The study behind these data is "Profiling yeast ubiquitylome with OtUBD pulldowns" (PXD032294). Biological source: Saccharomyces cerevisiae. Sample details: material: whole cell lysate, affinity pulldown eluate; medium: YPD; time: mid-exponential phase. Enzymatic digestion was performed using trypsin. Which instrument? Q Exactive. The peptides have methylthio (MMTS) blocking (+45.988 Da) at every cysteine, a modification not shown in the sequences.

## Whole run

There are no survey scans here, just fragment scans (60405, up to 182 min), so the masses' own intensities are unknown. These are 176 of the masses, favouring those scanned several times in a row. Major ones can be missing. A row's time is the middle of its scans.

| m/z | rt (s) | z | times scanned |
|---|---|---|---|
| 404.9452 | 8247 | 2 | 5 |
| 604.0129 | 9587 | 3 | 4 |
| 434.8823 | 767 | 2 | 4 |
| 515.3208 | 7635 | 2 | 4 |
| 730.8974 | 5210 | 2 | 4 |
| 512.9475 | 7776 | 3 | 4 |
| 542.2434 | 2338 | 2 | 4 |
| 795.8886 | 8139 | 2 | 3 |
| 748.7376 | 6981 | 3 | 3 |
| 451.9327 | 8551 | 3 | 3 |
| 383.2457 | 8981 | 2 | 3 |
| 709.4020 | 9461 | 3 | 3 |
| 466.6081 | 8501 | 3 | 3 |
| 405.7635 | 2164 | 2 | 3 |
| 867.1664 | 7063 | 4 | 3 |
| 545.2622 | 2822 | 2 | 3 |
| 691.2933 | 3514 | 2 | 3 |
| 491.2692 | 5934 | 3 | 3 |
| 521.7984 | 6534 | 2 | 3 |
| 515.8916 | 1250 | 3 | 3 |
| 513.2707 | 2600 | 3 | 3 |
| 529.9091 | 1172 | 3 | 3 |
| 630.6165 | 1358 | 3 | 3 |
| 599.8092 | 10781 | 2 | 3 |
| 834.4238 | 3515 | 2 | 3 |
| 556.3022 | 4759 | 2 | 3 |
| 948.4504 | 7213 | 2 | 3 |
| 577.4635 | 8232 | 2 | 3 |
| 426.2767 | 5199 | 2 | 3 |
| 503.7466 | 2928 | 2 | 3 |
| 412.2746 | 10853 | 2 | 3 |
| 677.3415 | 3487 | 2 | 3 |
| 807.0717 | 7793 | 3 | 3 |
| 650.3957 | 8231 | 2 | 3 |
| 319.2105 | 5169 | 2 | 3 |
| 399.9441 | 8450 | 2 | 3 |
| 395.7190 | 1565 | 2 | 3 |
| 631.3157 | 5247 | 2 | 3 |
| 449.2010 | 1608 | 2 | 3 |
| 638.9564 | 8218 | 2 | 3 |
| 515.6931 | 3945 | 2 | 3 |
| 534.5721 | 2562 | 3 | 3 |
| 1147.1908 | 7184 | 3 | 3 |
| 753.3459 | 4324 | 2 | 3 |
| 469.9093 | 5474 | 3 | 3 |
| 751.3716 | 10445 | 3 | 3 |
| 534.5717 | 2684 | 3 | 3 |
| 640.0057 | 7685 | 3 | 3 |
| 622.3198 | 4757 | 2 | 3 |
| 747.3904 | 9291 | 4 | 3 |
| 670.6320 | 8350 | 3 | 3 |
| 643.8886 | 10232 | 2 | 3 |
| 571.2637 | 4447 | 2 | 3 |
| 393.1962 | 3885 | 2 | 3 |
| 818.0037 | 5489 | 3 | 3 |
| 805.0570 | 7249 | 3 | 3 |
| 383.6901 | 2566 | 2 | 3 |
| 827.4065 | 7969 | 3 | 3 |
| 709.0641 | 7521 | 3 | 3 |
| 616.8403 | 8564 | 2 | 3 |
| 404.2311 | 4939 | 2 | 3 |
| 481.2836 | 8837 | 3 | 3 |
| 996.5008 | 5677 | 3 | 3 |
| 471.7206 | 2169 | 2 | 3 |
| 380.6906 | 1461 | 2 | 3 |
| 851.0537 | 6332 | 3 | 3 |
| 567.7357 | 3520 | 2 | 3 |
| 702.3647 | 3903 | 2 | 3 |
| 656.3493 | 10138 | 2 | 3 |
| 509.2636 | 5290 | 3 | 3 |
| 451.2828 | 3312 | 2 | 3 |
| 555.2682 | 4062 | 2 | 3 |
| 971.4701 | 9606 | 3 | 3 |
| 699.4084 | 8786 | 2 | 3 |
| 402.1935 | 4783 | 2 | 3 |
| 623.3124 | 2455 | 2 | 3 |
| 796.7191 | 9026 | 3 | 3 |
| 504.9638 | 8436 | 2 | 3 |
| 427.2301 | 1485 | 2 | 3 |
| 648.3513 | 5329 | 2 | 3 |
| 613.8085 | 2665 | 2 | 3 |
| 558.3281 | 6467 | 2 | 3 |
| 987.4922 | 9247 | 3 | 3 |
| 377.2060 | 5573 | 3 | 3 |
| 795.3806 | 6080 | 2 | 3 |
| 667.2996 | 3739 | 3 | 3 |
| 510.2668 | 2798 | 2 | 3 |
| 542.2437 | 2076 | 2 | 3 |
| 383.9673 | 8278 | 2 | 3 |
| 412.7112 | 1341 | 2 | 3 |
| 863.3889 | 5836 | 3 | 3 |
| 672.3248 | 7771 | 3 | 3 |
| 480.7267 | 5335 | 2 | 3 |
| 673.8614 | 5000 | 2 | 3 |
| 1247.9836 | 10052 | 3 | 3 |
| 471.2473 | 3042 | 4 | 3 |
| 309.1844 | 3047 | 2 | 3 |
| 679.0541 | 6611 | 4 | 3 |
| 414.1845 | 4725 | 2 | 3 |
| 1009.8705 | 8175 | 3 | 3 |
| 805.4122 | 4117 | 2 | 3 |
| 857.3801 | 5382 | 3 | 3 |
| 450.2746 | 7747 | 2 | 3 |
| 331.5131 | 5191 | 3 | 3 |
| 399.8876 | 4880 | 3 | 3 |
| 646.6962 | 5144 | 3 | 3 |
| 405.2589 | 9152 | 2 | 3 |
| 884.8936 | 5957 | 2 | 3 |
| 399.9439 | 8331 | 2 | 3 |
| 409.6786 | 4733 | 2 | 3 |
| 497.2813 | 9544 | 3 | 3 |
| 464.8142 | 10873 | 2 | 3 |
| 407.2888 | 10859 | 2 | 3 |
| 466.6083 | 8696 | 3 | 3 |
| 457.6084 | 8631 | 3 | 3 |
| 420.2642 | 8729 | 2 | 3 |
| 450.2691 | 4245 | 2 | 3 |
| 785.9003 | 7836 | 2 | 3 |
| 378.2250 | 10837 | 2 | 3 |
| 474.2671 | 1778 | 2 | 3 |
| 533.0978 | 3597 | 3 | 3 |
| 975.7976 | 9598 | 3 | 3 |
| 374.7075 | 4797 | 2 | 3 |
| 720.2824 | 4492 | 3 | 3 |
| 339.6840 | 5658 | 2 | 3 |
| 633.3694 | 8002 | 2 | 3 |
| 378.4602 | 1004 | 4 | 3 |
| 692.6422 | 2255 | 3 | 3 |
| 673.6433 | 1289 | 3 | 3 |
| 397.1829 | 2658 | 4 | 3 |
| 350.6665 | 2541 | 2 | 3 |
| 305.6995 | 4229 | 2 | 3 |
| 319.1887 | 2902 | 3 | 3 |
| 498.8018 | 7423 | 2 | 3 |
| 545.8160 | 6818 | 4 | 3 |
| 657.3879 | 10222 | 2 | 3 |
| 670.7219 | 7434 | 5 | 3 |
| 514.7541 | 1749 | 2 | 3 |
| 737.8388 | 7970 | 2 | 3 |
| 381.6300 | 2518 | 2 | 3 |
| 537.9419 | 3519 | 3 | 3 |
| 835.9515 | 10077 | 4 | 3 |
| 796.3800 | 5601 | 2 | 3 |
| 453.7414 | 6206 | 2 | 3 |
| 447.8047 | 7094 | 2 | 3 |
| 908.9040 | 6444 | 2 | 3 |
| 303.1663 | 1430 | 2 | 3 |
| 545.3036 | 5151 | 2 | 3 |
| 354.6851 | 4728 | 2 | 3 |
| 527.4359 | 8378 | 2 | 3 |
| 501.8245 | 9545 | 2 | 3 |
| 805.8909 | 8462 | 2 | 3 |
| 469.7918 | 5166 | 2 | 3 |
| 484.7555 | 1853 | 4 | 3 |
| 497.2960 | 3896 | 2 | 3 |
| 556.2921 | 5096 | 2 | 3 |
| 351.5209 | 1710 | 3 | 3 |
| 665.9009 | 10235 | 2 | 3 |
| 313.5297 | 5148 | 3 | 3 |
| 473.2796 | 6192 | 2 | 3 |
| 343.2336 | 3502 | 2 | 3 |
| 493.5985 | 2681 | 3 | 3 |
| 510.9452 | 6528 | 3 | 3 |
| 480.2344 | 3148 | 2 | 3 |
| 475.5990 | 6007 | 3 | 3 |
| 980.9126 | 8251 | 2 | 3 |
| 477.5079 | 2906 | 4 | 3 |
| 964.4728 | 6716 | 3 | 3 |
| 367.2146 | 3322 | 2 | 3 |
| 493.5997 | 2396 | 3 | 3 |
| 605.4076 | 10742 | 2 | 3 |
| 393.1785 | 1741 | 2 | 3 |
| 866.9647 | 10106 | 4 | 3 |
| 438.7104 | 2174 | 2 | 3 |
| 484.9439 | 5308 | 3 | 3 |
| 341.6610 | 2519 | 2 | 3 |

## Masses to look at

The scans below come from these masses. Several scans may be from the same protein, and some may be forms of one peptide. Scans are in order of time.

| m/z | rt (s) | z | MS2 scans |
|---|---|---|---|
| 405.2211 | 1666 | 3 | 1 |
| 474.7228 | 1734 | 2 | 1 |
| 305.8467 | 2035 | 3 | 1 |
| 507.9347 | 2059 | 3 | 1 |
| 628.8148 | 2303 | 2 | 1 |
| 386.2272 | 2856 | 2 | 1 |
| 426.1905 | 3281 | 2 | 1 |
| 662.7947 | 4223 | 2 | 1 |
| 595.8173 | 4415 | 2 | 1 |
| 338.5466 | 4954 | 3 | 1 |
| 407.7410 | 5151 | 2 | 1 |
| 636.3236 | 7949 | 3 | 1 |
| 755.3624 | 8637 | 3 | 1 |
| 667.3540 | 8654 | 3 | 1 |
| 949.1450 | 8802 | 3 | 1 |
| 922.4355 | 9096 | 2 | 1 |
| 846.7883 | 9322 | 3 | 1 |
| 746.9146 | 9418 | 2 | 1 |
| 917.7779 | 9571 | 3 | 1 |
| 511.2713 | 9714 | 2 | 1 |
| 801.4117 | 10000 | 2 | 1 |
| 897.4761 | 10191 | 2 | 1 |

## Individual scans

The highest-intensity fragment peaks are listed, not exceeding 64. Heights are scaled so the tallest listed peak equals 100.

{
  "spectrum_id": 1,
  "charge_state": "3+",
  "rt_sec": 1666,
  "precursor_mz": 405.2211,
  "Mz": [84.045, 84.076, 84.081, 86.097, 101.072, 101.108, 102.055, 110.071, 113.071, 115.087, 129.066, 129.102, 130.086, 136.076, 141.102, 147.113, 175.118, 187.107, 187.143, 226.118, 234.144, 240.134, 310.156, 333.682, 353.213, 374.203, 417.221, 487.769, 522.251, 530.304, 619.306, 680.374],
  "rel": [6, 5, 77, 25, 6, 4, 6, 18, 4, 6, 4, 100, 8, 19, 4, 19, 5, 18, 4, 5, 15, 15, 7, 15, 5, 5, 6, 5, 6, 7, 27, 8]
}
Plausible peptides: {"[Gln->pyro-Glu]-QKLNKPSSNSK": "very high, 99%"}
Peak annotations:
  84.045 a1
  84.081 K-NH3 immonium
  86.097 L/I immonium
  101.072 Q immonium
  101.108 K immonium
  129.102 y1-H2O
  130.086 y1-NH3
  147.113 y1
  234.144 y2
  240.134 b2
  310.156 y6++
  353.213 b3
  374.203 y7++
  487.769 y9++
  522.251 y5
  619.306 y6

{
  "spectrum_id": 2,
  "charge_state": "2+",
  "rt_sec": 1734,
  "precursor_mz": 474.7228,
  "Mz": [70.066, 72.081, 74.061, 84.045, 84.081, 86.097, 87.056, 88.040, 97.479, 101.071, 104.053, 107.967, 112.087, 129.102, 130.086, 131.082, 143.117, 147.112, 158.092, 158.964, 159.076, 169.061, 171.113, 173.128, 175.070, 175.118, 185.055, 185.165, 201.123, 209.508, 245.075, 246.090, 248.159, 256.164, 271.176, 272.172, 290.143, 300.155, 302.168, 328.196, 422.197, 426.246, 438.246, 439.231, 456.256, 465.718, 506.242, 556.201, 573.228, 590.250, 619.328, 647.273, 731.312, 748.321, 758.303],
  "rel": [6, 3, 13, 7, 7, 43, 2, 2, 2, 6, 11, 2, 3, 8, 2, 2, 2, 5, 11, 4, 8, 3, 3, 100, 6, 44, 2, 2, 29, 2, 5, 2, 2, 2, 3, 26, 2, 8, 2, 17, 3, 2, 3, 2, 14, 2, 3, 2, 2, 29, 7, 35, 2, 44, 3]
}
Plausible peptides: {"SLTGN[Deamidated]GQDR": "high, 90%", "SLTGNGQ[Deamidated]DR": "very low, 5%"}
Peak annotations (first sequence):
  74.061 T immonium
  84.045 Q-NH3 immonium
  86.097 L/I immonium
  88.040 D immonium
  101.071 Q immonium
  112.087 R-NH3 immonium
  131.082 int(TG-CO)
  158.092 y1-NH3
  159.076 int(TG)
  173.128 a2
  175.118 y1
  201.123 b2
  290.143 y2
  302.168 b3
  422.197 y8-H2O++
  465.718 prec-H2O++
  573.228 y5-NH3
  590.250 y5
  647.273 y6
  748.321 y7

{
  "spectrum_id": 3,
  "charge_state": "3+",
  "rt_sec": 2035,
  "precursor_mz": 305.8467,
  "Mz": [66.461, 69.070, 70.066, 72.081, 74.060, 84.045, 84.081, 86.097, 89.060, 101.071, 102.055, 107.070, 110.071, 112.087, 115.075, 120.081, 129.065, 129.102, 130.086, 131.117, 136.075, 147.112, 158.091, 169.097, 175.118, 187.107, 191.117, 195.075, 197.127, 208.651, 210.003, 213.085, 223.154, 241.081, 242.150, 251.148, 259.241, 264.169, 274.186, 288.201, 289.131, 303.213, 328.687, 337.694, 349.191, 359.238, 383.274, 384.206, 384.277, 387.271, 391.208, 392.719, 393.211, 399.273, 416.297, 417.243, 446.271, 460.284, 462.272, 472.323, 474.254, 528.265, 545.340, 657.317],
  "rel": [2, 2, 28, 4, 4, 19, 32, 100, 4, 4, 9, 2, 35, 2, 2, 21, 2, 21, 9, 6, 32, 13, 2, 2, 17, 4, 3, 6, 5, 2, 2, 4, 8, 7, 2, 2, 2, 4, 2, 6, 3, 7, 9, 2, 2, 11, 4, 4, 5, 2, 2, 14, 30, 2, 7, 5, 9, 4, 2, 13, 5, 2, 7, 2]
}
Plausible peptides: {"LQEELRK": "low, 55%", "QELERLK": "very low, 30%", "LQEELKR": "very low, 5%"}
Peak annotations (first sequence):
  74.060 y1++
  84.045 E-H2O immonium
  84.081 K-NH3 immonium
  86.097 L/I immonium
  101.071 Q immonium
  102.055 E immonium
  112.087 R-NH3 immonium
  129.102 y1-H2O
  130.086 y1-NH3
  147.112 y1
  208.651 y3++
  242.150 b2
  264.169 y4-H2O++
  303.213 y2
  328.687 y5-H2O++
  337.694 y5++
  392.719 y6-H2O++
  393.211 y6-NH3++
  399.273 y3-NH3
  416.297 y3
  545.340 y4

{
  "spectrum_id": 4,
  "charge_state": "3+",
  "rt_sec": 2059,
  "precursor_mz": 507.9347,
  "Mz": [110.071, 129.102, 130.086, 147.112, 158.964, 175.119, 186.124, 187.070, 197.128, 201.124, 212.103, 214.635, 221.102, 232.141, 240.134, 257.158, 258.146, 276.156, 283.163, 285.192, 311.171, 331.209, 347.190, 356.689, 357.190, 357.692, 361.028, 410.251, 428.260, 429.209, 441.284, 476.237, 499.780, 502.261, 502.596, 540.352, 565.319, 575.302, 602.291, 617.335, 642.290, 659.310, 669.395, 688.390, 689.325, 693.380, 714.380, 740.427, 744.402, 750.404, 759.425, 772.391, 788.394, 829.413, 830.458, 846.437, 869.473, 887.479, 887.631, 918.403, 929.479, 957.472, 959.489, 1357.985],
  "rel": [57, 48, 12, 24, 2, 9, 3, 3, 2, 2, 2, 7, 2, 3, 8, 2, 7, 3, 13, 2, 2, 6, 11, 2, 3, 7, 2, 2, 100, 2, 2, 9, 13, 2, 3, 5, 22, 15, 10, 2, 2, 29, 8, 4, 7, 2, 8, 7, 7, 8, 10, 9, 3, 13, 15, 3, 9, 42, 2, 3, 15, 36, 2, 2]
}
Plausible peptides: {"RQTSEGLGQHPVGR": "very high, 99%"}
Peak annotations:
  110.071 H immonium
  175.119 y1
  187.070 int(EG)
  197.128 int(PV)
  214.635 y4++
  232.141 y2
  283.163 y5++
  331.209 y3
  347.190 y6++
  410.251 y4-H2O
  428.260 y4
  502.261 prec-NH3+++
  502.596 prec-NH3+++ isotope
  565.319 y5
  602.291 b5
  642.290 b6-NH3
  659.310 b6
  693.380 y6
  744.402 a7
  750.404 y7
  772.391 b7
  829.413 b8
  929.479 a9
  957.472 b9
Likely interfering peptide: KGAAIVEAEK (2+, m/z 508.29): y1 147.112, b2 186.124, b3 257.158, y2 276.156, b5 441.284, y4 476.237, b6 540.352, y5 575.302, b7 669.395, y6 688.390, b8 740.427, y7 759.425, y8 830.458, b9 869.473, y9 887.479

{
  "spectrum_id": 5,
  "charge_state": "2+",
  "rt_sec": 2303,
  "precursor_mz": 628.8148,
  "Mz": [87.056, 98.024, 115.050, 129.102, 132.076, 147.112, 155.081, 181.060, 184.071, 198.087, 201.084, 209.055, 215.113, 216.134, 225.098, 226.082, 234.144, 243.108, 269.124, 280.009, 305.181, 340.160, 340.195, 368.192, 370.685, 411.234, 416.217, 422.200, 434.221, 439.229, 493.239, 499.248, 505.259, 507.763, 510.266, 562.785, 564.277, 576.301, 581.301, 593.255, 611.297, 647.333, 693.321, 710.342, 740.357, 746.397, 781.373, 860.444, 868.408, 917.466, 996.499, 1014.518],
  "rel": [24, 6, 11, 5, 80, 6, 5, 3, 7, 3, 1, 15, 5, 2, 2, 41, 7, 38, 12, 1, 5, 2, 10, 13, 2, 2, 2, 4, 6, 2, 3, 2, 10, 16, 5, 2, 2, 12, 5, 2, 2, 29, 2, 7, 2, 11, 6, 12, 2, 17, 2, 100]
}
Plausible peptides: {"NQPGNVAAAEASK": "very high, 99%"}
Peak annotations:
  87.056 a1
  129.102 y1-H2O
  147.112 y1
  155.081 int(PG)
  215.113 a2
  216.134 y2-H2O
  225.098 b2-H2O
  226.082 b2-NH3
  234.144 y2
  243.108 b2
  269.124 int(PGN)
  305.181 y3
  340.160 b3
  368.192 int(PGNV)
  416.217 y4-H2O
  434.221 y4
  439.229 int(PGNVA)
  499.248 y11-NH3++
  505.259 y5
  507.763 y11++
  510.266 int(PGNVAA)
  562.785 y12-H2O++
  576.301 y6
  647.333 y7
  746.397 y8
  860.444 y9
  917.466 y10
  996.499 y11-H2O
  1014.518 y11

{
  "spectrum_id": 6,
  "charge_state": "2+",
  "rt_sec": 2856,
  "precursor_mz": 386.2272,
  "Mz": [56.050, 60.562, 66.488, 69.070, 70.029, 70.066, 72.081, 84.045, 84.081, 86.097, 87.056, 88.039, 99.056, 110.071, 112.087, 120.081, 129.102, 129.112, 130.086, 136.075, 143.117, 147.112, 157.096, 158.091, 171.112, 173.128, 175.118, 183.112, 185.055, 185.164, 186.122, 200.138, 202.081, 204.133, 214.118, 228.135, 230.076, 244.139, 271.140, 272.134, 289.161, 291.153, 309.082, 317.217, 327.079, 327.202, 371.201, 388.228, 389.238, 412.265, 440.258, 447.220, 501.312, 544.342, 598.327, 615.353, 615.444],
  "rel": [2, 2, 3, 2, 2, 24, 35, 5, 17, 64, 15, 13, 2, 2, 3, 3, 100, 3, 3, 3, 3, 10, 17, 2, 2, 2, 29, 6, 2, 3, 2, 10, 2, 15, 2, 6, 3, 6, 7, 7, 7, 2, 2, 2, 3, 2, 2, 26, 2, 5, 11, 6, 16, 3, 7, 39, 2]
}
Plausible peptides: {"GVNLVNR": "very high, 99%"}
Peak annotations:
  72.081 V immonium
  86.097 L/I immonium
  87.056 N immonium
  112.087 R-NH3 immonium
  129.102 a2
  129.112 R immonium
  157.096 b2
  158.091 y1-NH3
  175.118 y1
  186.122 int(VN-CO)
  200.138 int(NL-CO)
  214.118 int(VN)
  228.135 int(NL)
  271.140 b3
  272.134 y2-NH3
  289.161 y2
  327.202 int(VNL)
  371.201 y3-NH3
  388.228 y3
  501.312 y4
  598.327 y5-NH3
  615.353 y5

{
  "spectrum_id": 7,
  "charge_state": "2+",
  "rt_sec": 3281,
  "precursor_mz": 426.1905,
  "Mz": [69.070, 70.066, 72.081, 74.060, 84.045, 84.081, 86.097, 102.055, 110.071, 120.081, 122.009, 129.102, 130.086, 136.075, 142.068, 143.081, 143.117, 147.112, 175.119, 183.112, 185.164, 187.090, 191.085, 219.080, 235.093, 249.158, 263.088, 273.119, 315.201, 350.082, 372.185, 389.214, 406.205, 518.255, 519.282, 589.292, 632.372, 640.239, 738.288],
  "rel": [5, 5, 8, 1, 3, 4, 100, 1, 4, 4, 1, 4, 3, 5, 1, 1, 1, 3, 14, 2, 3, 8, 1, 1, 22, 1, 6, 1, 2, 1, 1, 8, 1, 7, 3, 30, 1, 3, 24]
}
Plausible peptides: {"ICAEVDR": "very high, 99%"}
Peak annotations:
  72.081 V immonium
  84.045 E-H2O immonium
  86.097 L/I immonium
  102.055 E immonium
  175.119 y1
  235.093 a2
  263.088 b2
  273.119 y2-NH3
  350.082 int(CAE)
  372.185 y3-NH3
  389.214 y3
  518.255 y4
  589.292 y5
  738.288 y6

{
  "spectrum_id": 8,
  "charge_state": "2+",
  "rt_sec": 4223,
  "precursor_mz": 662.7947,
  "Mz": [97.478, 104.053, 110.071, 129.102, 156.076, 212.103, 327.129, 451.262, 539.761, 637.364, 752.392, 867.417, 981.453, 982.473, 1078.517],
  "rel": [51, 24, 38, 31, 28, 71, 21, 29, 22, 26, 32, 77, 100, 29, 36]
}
Plausible peptides: {"MDPNDDSVIYR": "very high, 99%"}
Peak annotations:
  104.053 M immonium
  212.103 int(PN)
  327.129 int(DPN)
  451.262 y3
  539.761 y9++
  637.364 y5
  752.392 y6
  867.417 y7
  981.453 y8
  1078.517 y9

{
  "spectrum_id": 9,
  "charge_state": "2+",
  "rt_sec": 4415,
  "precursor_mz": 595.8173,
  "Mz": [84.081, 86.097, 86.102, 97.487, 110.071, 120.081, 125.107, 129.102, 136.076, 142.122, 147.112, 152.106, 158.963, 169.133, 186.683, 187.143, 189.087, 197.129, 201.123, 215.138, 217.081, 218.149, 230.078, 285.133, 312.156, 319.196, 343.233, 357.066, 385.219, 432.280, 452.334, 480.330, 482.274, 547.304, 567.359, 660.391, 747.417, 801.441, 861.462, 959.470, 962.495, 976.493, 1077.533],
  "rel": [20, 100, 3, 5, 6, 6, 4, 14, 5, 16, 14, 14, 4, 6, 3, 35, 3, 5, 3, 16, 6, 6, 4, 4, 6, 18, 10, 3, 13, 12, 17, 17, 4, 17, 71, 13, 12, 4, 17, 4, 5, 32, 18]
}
Plausible peptides: {"LTDNSLDITAK": "very high, 99%"}
Peak annotations:
  84.081 K-NH3 immonium
  86.097 L/I immonium
  129.102 y1-H2O
  147.112 y1
  187.143 a2
  189.087 int(TD-CO)
  197.129 b2-H2O
  201.123 y2-NH3
  215.138 b2
  217.081 int(TD)
  218.149 y2
  230.078 int(DN)
  312.156 b3-H2O
  319.196 y3
  432.280 y4
  547.304 y5
  660.391 y6
  747.417 y7
  861.462 y8
  959.470 y9-NH3
  976.493 y9
  1077.533 y10

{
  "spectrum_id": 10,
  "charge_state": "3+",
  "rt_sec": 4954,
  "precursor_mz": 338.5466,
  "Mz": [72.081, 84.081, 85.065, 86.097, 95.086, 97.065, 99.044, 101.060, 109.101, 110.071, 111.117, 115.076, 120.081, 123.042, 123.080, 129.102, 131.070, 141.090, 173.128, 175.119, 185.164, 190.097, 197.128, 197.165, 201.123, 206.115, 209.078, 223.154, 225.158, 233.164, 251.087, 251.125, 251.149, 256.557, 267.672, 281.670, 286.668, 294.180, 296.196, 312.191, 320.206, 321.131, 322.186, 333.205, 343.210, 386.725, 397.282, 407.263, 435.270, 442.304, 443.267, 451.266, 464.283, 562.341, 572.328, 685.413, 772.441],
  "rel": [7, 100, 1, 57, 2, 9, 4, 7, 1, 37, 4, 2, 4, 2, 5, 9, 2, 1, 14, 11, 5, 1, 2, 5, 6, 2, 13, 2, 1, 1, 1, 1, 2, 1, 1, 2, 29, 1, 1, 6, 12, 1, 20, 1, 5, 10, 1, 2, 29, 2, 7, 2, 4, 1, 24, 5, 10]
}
Plausible peptides: {"KISIHIFR": "very high, 99%"}
Peak annotations:
  84.081 K-NH3 immonium
  86.097 L/I immonium
  110.071 H immonium
  120.081 F immonium
  173.128 int(IS-CO)
  175.119 y1
  201.123 int(IS)
  223.154 int(IH-CO)
  225.158 b2-NH3
  251.149 int(IH)
  281.670 b5-NH3++
  286.668 y4++
  312.191 b3-NH3
  322.186 y2
  343.210 y5++
  386.725 y6++
  435.270 y3
  442.304 b4
  443.267 y7++
  451.266 int(ISIH)
  572.328 y4
  685.413 y5
  772.441 y6

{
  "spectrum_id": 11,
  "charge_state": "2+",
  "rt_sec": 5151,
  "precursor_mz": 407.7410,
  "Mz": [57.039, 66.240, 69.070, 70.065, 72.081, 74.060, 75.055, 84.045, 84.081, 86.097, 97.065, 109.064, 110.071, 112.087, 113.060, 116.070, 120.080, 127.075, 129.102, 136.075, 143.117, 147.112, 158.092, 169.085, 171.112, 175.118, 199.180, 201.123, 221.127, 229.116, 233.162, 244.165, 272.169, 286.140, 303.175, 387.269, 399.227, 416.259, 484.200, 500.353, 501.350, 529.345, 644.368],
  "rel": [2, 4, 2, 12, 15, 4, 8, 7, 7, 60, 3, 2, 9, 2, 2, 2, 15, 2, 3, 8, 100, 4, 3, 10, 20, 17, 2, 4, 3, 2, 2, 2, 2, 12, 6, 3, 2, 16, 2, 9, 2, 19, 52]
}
Plausible peptides: {"GIDLLQR": "high, 95%"}
Peak annotations:
  84.045 Q-NH3 immonium
  86.097 L/I immonium
  112.087 R-NH3 immonium
  143.117 a2
  158.092 y1-NH3
  171.112 b2
  175.118 y1
  201.123 int(ID-CO)
  229.116 int(ID)
  286.140 b3
  303.175 y2
  399.227 b4
  416.259 y3
  529.345 y4
  644.368 y5

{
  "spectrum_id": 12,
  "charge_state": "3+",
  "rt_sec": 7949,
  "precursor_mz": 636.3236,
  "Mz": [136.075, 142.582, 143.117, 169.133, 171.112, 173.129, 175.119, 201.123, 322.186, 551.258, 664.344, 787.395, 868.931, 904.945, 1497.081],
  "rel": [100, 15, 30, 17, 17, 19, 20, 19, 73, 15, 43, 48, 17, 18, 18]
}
Plausible peptides: {"VAYGNGLRPDIWQDFR": "high, 90%"}
Peak annotations:
  136.075 Y immonium
  143.117 a2
  171.112 b2
  175.119 y1
  322.186 y2
  664.344 y10-H2O++
  787.395 y13++
  868.931 y14++

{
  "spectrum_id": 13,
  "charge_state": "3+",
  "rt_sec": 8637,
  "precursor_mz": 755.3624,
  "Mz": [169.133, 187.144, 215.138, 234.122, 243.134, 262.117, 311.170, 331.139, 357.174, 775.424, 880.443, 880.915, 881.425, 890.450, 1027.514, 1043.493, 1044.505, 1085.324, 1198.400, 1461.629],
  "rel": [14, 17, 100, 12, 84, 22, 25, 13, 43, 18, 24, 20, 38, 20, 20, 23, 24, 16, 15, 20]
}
Plausible peptides: {"LENFSIVDCGLHDGGGVSSLAK": "high, 90%"}
Peak annotations:
  215.138 a2
  234.122 int(NF-CO)
  243.134 b2
  262.117 int(NF)
  357.174 b3
  775.424 y9
  880.915 y18++
  890.450 y10
  1027.514 y11
  1461.629 y15

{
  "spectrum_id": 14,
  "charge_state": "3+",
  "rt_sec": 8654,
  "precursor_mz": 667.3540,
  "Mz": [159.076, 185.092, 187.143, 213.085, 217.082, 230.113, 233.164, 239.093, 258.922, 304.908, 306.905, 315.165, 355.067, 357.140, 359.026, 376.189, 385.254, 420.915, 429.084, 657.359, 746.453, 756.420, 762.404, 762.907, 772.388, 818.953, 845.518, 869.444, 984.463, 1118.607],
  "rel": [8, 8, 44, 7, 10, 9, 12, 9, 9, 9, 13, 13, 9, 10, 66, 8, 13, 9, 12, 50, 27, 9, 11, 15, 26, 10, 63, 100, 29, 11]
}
Plausible peptides: {"ISNITQVFIDPDASNPIR": "high, 90%"}
Peak annotations:
  315.165 b3
  385.254 y3
  657.359 b6
  756.420 b7
  772.388 y7
  869.444 y8
  984.463 y9

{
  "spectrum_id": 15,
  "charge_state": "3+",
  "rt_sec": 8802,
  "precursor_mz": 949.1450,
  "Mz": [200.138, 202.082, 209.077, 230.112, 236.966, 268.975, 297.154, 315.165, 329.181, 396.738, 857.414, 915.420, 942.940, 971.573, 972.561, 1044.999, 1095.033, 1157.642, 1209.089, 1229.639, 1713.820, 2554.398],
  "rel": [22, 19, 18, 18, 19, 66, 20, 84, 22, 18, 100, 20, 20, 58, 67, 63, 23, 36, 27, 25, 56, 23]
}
Plausible peptides: {"ISNITQVFIDPDASNPIRESEEEIK via the M+1 peak": "low, 60%", "something unlisted": "low, 40%"}
Peak annotations:
  202.082 int(SN)
  230.112 int(TQ)
  297.154 b3-H2O
  315.165 b3
  329.181 int(NIT)
  857.414 y15++
  1044.999 y18++
  1209.089 y21++
  1229.639 y10
  1713.820 y15

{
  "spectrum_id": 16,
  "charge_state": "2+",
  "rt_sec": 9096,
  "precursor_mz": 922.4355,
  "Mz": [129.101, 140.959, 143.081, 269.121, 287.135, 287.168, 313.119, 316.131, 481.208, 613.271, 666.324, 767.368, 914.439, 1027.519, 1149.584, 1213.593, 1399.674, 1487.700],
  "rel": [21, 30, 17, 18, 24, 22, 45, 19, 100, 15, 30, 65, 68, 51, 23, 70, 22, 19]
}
Plausible peptides: {"AAGSASWGELFTGKPAM[Oxidation]F": "very high, 99%"}
Peak annotations:
  143.081 b2
  269.121 b4-H2O
  287.135 b4
  287.168 int(TGK)
  313.119 y2
  316.131 int(PAM[Oxidation])
  481.208 y4
  613.271 b7-H2O
  666.324 y6
  767.368 y7
  914.439 y8
  1027.519 y9
  1149.584 y11-CH4SO
  1213.593 y11
  1399.674 y12

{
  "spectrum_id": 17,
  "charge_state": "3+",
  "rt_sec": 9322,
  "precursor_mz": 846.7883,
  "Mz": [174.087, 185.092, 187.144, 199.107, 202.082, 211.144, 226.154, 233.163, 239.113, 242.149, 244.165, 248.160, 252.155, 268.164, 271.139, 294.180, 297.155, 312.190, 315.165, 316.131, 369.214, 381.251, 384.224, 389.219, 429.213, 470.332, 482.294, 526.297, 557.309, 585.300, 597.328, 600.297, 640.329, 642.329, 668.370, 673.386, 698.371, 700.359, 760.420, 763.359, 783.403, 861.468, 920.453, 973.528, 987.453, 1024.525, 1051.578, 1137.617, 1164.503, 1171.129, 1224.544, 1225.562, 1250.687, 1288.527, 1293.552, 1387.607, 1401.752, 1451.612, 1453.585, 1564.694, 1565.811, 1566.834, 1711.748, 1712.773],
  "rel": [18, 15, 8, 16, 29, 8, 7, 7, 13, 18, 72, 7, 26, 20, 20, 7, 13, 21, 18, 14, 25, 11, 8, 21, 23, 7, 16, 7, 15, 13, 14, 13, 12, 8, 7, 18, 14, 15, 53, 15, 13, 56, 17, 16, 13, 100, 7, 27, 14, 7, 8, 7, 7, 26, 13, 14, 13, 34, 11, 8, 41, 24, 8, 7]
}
Plausible peptides: {"TPLGLTDFKPSMLIYTSGTTGLPK": "very high, 99%"}
Peak annotations:
  185.092 int(PS)
  199.107 b2
  211.144 int(PL)
  226.154 y2-H2O
  244.165 y2
  268.164 int(PLG)
  294.180 b3-H2O
  312.190 b3
  316.131 int(PSM)
  369.214 b4
  381.251 int(PLGL)
  429.213 int(PSML)
  482.294 b5
  673.386 y7
  698.371 b7
  760.420 y8
  783.403 y15++
  861.468 y9
  973.528 b9
  1024.525 y10
  1137.617 y11
  1250.687 y12
  1401.752 b13
  1565.811 y15

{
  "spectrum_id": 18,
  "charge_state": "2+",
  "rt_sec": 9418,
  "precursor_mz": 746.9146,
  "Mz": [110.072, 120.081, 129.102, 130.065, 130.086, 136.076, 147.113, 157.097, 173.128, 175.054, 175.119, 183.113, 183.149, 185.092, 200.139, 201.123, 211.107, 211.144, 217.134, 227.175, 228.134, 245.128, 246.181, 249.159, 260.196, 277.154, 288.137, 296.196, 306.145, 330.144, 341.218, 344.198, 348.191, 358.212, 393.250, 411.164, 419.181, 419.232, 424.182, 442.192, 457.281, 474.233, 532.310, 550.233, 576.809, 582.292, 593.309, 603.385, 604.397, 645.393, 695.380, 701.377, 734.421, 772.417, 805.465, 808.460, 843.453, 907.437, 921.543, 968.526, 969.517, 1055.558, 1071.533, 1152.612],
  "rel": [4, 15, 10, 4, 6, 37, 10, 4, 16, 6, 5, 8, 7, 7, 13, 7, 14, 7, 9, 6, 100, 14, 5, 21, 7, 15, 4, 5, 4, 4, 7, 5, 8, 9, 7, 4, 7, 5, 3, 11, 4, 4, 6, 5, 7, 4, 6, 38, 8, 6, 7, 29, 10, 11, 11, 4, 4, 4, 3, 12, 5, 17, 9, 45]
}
Plausible peptides: {"LNLPSYAMPLFVK": "very high, 99%"}
Peak annotations:
  120.081 F immonium
  129.102 y1-H2O
  130.086 y1-NH3
  136.076 Y immonium
  147.113 y1
  157.097 int(PS-CO)
  183.149 int(LP-CO)
  185.092 int(PS)
  200.139 a2
  211.107 b2-NH3
  211.144 int(LP)
  228.134 b2
  246.181 y2
  341.218 b3
  358.212 int(PLF)
  393.250 y3
  457.281 int(PLFV)
  550.233 int(PSYAM)
  576.809 y10++
  603.385 y5
  734.421 y6
  805.465 y7
  968.526 y8
  1055.558 y9
  1152.612 y10

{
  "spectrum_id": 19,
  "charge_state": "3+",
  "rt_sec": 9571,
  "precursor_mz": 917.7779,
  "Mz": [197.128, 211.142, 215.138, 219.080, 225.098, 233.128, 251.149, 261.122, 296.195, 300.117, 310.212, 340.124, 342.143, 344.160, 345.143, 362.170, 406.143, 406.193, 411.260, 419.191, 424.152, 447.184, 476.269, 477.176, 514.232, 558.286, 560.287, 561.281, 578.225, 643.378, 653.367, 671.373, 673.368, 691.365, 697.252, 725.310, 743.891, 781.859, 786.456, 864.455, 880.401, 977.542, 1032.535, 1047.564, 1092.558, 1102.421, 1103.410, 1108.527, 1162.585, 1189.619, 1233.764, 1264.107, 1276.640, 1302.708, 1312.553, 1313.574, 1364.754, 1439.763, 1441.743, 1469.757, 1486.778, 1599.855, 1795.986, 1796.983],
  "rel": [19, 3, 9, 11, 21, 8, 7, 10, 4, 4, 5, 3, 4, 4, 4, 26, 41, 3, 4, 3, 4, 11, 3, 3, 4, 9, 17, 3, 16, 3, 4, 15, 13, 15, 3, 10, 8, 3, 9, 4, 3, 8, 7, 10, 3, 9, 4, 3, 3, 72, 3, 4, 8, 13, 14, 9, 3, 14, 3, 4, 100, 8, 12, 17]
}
Plausible peptides: {"SHDNNEFGSNPLHLPDILETFAQR": "high, 90%"}
Peak annotations:
  225.098 b2
  340.124 b3
  673.368 int(PLHLPD)
  697.252 b6
  725.310 b13++
  781.859 b14++
  864.455 y7
  977.542 y8
  1092.558 y9
  1102.421 b10
  1189.619 y10
  1264.107 y22++
  1302.708 y11
  1312.553 b12
  1439.763 y12
Likely interfering peptide: EFM[Oxidation]ATPYTPVIPINDNFIITHFR (3+, m/z 918.13): b3 424.152, y6 786.456, y10 1276.640, y12 1486.778, y13 1599.855, y15 1795.986

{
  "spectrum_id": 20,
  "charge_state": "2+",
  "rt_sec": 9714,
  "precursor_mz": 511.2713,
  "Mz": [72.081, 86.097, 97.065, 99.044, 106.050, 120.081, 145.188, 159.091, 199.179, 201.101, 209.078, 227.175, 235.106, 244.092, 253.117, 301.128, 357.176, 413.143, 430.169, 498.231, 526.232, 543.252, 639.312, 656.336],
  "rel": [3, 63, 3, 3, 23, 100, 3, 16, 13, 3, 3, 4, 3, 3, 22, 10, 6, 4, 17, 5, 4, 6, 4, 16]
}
Plausible peptides: {"LIWNEIFS": "very high, 99%"}
Peak annotations:
  86.097 L/I immonium
  106.050 y1
  120.081 F immonium
  159.091 W immonium
  199.179 a2
  227.175 b2
  235.106 y2-H2O
  244.092 int(NE)
  253.117 y2
  301.128 int(WN)
  357.176 int(NEI)
  430.169 int(WNE)
  639.312 b5-NH3
  656.336 b5

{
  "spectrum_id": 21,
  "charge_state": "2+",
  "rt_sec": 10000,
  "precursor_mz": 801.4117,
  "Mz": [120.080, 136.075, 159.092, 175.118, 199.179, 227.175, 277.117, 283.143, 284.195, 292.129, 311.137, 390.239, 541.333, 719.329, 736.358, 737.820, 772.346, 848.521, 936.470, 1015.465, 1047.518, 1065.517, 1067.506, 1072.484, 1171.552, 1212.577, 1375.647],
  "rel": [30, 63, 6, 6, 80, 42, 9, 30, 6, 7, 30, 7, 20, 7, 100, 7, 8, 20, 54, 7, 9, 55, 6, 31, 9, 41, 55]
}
Plausible peptides: {"LIYFESLPWFMR": "very high, 99%"}
Peak annotations:
  120.080 F immonium
  136.075 Y immonium
  159.092 W immonium
  175.118 y1
  199.179 a2
  227.175 b2
  277.117 int(FE)
  283.143 int(YF-CO)
  311.137 int(YF)
  390.239 b3
  719.329 y5-NH3
  736.358 y5
  936.470 y7
  1065.517 y8
  1212.577 y9
  1375.647 y10

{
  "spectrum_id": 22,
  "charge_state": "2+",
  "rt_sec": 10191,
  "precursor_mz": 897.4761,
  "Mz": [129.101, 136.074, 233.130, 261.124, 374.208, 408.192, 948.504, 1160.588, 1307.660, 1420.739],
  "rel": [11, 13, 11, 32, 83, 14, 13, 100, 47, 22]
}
Plausible peptides: {"M[Oxidation]LILFPDELVDIFGR": "high, 90%"}
Peak annotations:
  233.130 a2
  261.124 b2
  374.208 b3
  948.504 y8
  1160.588 y10
  1307.660 y11
  1420.739 y12

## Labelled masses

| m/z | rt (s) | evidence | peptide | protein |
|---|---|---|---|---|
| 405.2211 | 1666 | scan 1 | [Gln->pyro-Glu]-QKLNKPSSNSK | YET1 |
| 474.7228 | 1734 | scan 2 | SLTGN[Deamidated]GQDR (site uncertain) | GPI16 |
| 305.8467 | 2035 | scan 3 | LQEELRK (uncertain) | YET1 (or a close relative), if the peptide is right |
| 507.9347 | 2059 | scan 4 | RQTSEGLGQHPVGR | UFD4 |
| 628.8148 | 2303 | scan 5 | NQPGNVAAAEASK | YET1 |
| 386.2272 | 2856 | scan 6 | GVNLVNR | UFD4 |
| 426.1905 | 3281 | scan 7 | ICAEVDR | GPI16 |
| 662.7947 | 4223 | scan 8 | MDPNDDSVIYR | FAT1 |
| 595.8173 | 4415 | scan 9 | LTDNSLDITAK | FAT1 |
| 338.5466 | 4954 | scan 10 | KISIHIFR | UFD4 |
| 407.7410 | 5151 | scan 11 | GIDLLQR | FUS3 |
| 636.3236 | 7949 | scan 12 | VAYGNGLRPDIWQDFR | FAT1 |
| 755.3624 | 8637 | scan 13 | LENFSIVDCGLHDGGGVSSLAK | UFD4 |
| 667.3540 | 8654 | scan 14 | ISNITQVFIDPDASNPIR | FAT1 |
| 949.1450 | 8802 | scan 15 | ISNITQVFIDPDASNPIRESEEEIK via the M+1 peak (uncertain) | FAT1, if the peptide is right |
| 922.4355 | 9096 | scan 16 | AAGSASWGELFTGKPAM[Oxidation]F | HXT3 |
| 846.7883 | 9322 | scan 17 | TPLGLTDFKPSMLIYTSGTTGLPK | FAT1 |
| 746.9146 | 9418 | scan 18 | LNLPSYAMPLFVK | FAT1 |
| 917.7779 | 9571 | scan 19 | SHDNNEFGSNPLHLPDILETFAQR | UFD4 |
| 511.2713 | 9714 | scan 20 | LIWNEIFS | FUS3 |
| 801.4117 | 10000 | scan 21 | LIYFESLPWFMR | GPI16 |
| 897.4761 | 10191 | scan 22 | M[Oxidation]LILFPDELVDIFGR | UFD4 |

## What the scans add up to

- Scans 1 and 5: 2 peptides of Endoplasmic reticulum transmembrane protein 1 (YET1, P35723). These scans cover residues 141-151 and 191-203 of its 206 residues. Scan 3 may belong here too.
- Scans 2, 7 and 21: 3 peptides of GPI transamidase component GPI16 (GPI16, P38875). These scans cover residues 335-341, 400-408 and 425-436 of its 610 residues.
- Scans 4, 6, 10, 13, 19 and 22: 6 peptides of Ubiquitin fusion degradation protein 4 (UFD4, P33202). These scans cover residues 105-128, 133-146, 674-681, 692-698, 809-830 and 1346-1360 of its 1483 residues.
- Scans 8, 9, 12, 14, 17 and 18: 6 peptides of Very long-chain fatty acid transport protein (FAT1, P38225). These scans cover residues 182-199, 242-265, 368-383, 437-447, 576-586 and 597-609 of its 669 residues. Scan 15 may belong here too.
- Scans 11 and 20: 2 peptides of Mitogen-activated protein kinase FUS3 (FUS3, P16892). These scans cover residues 282-288 and 346-353 of its 353 residues.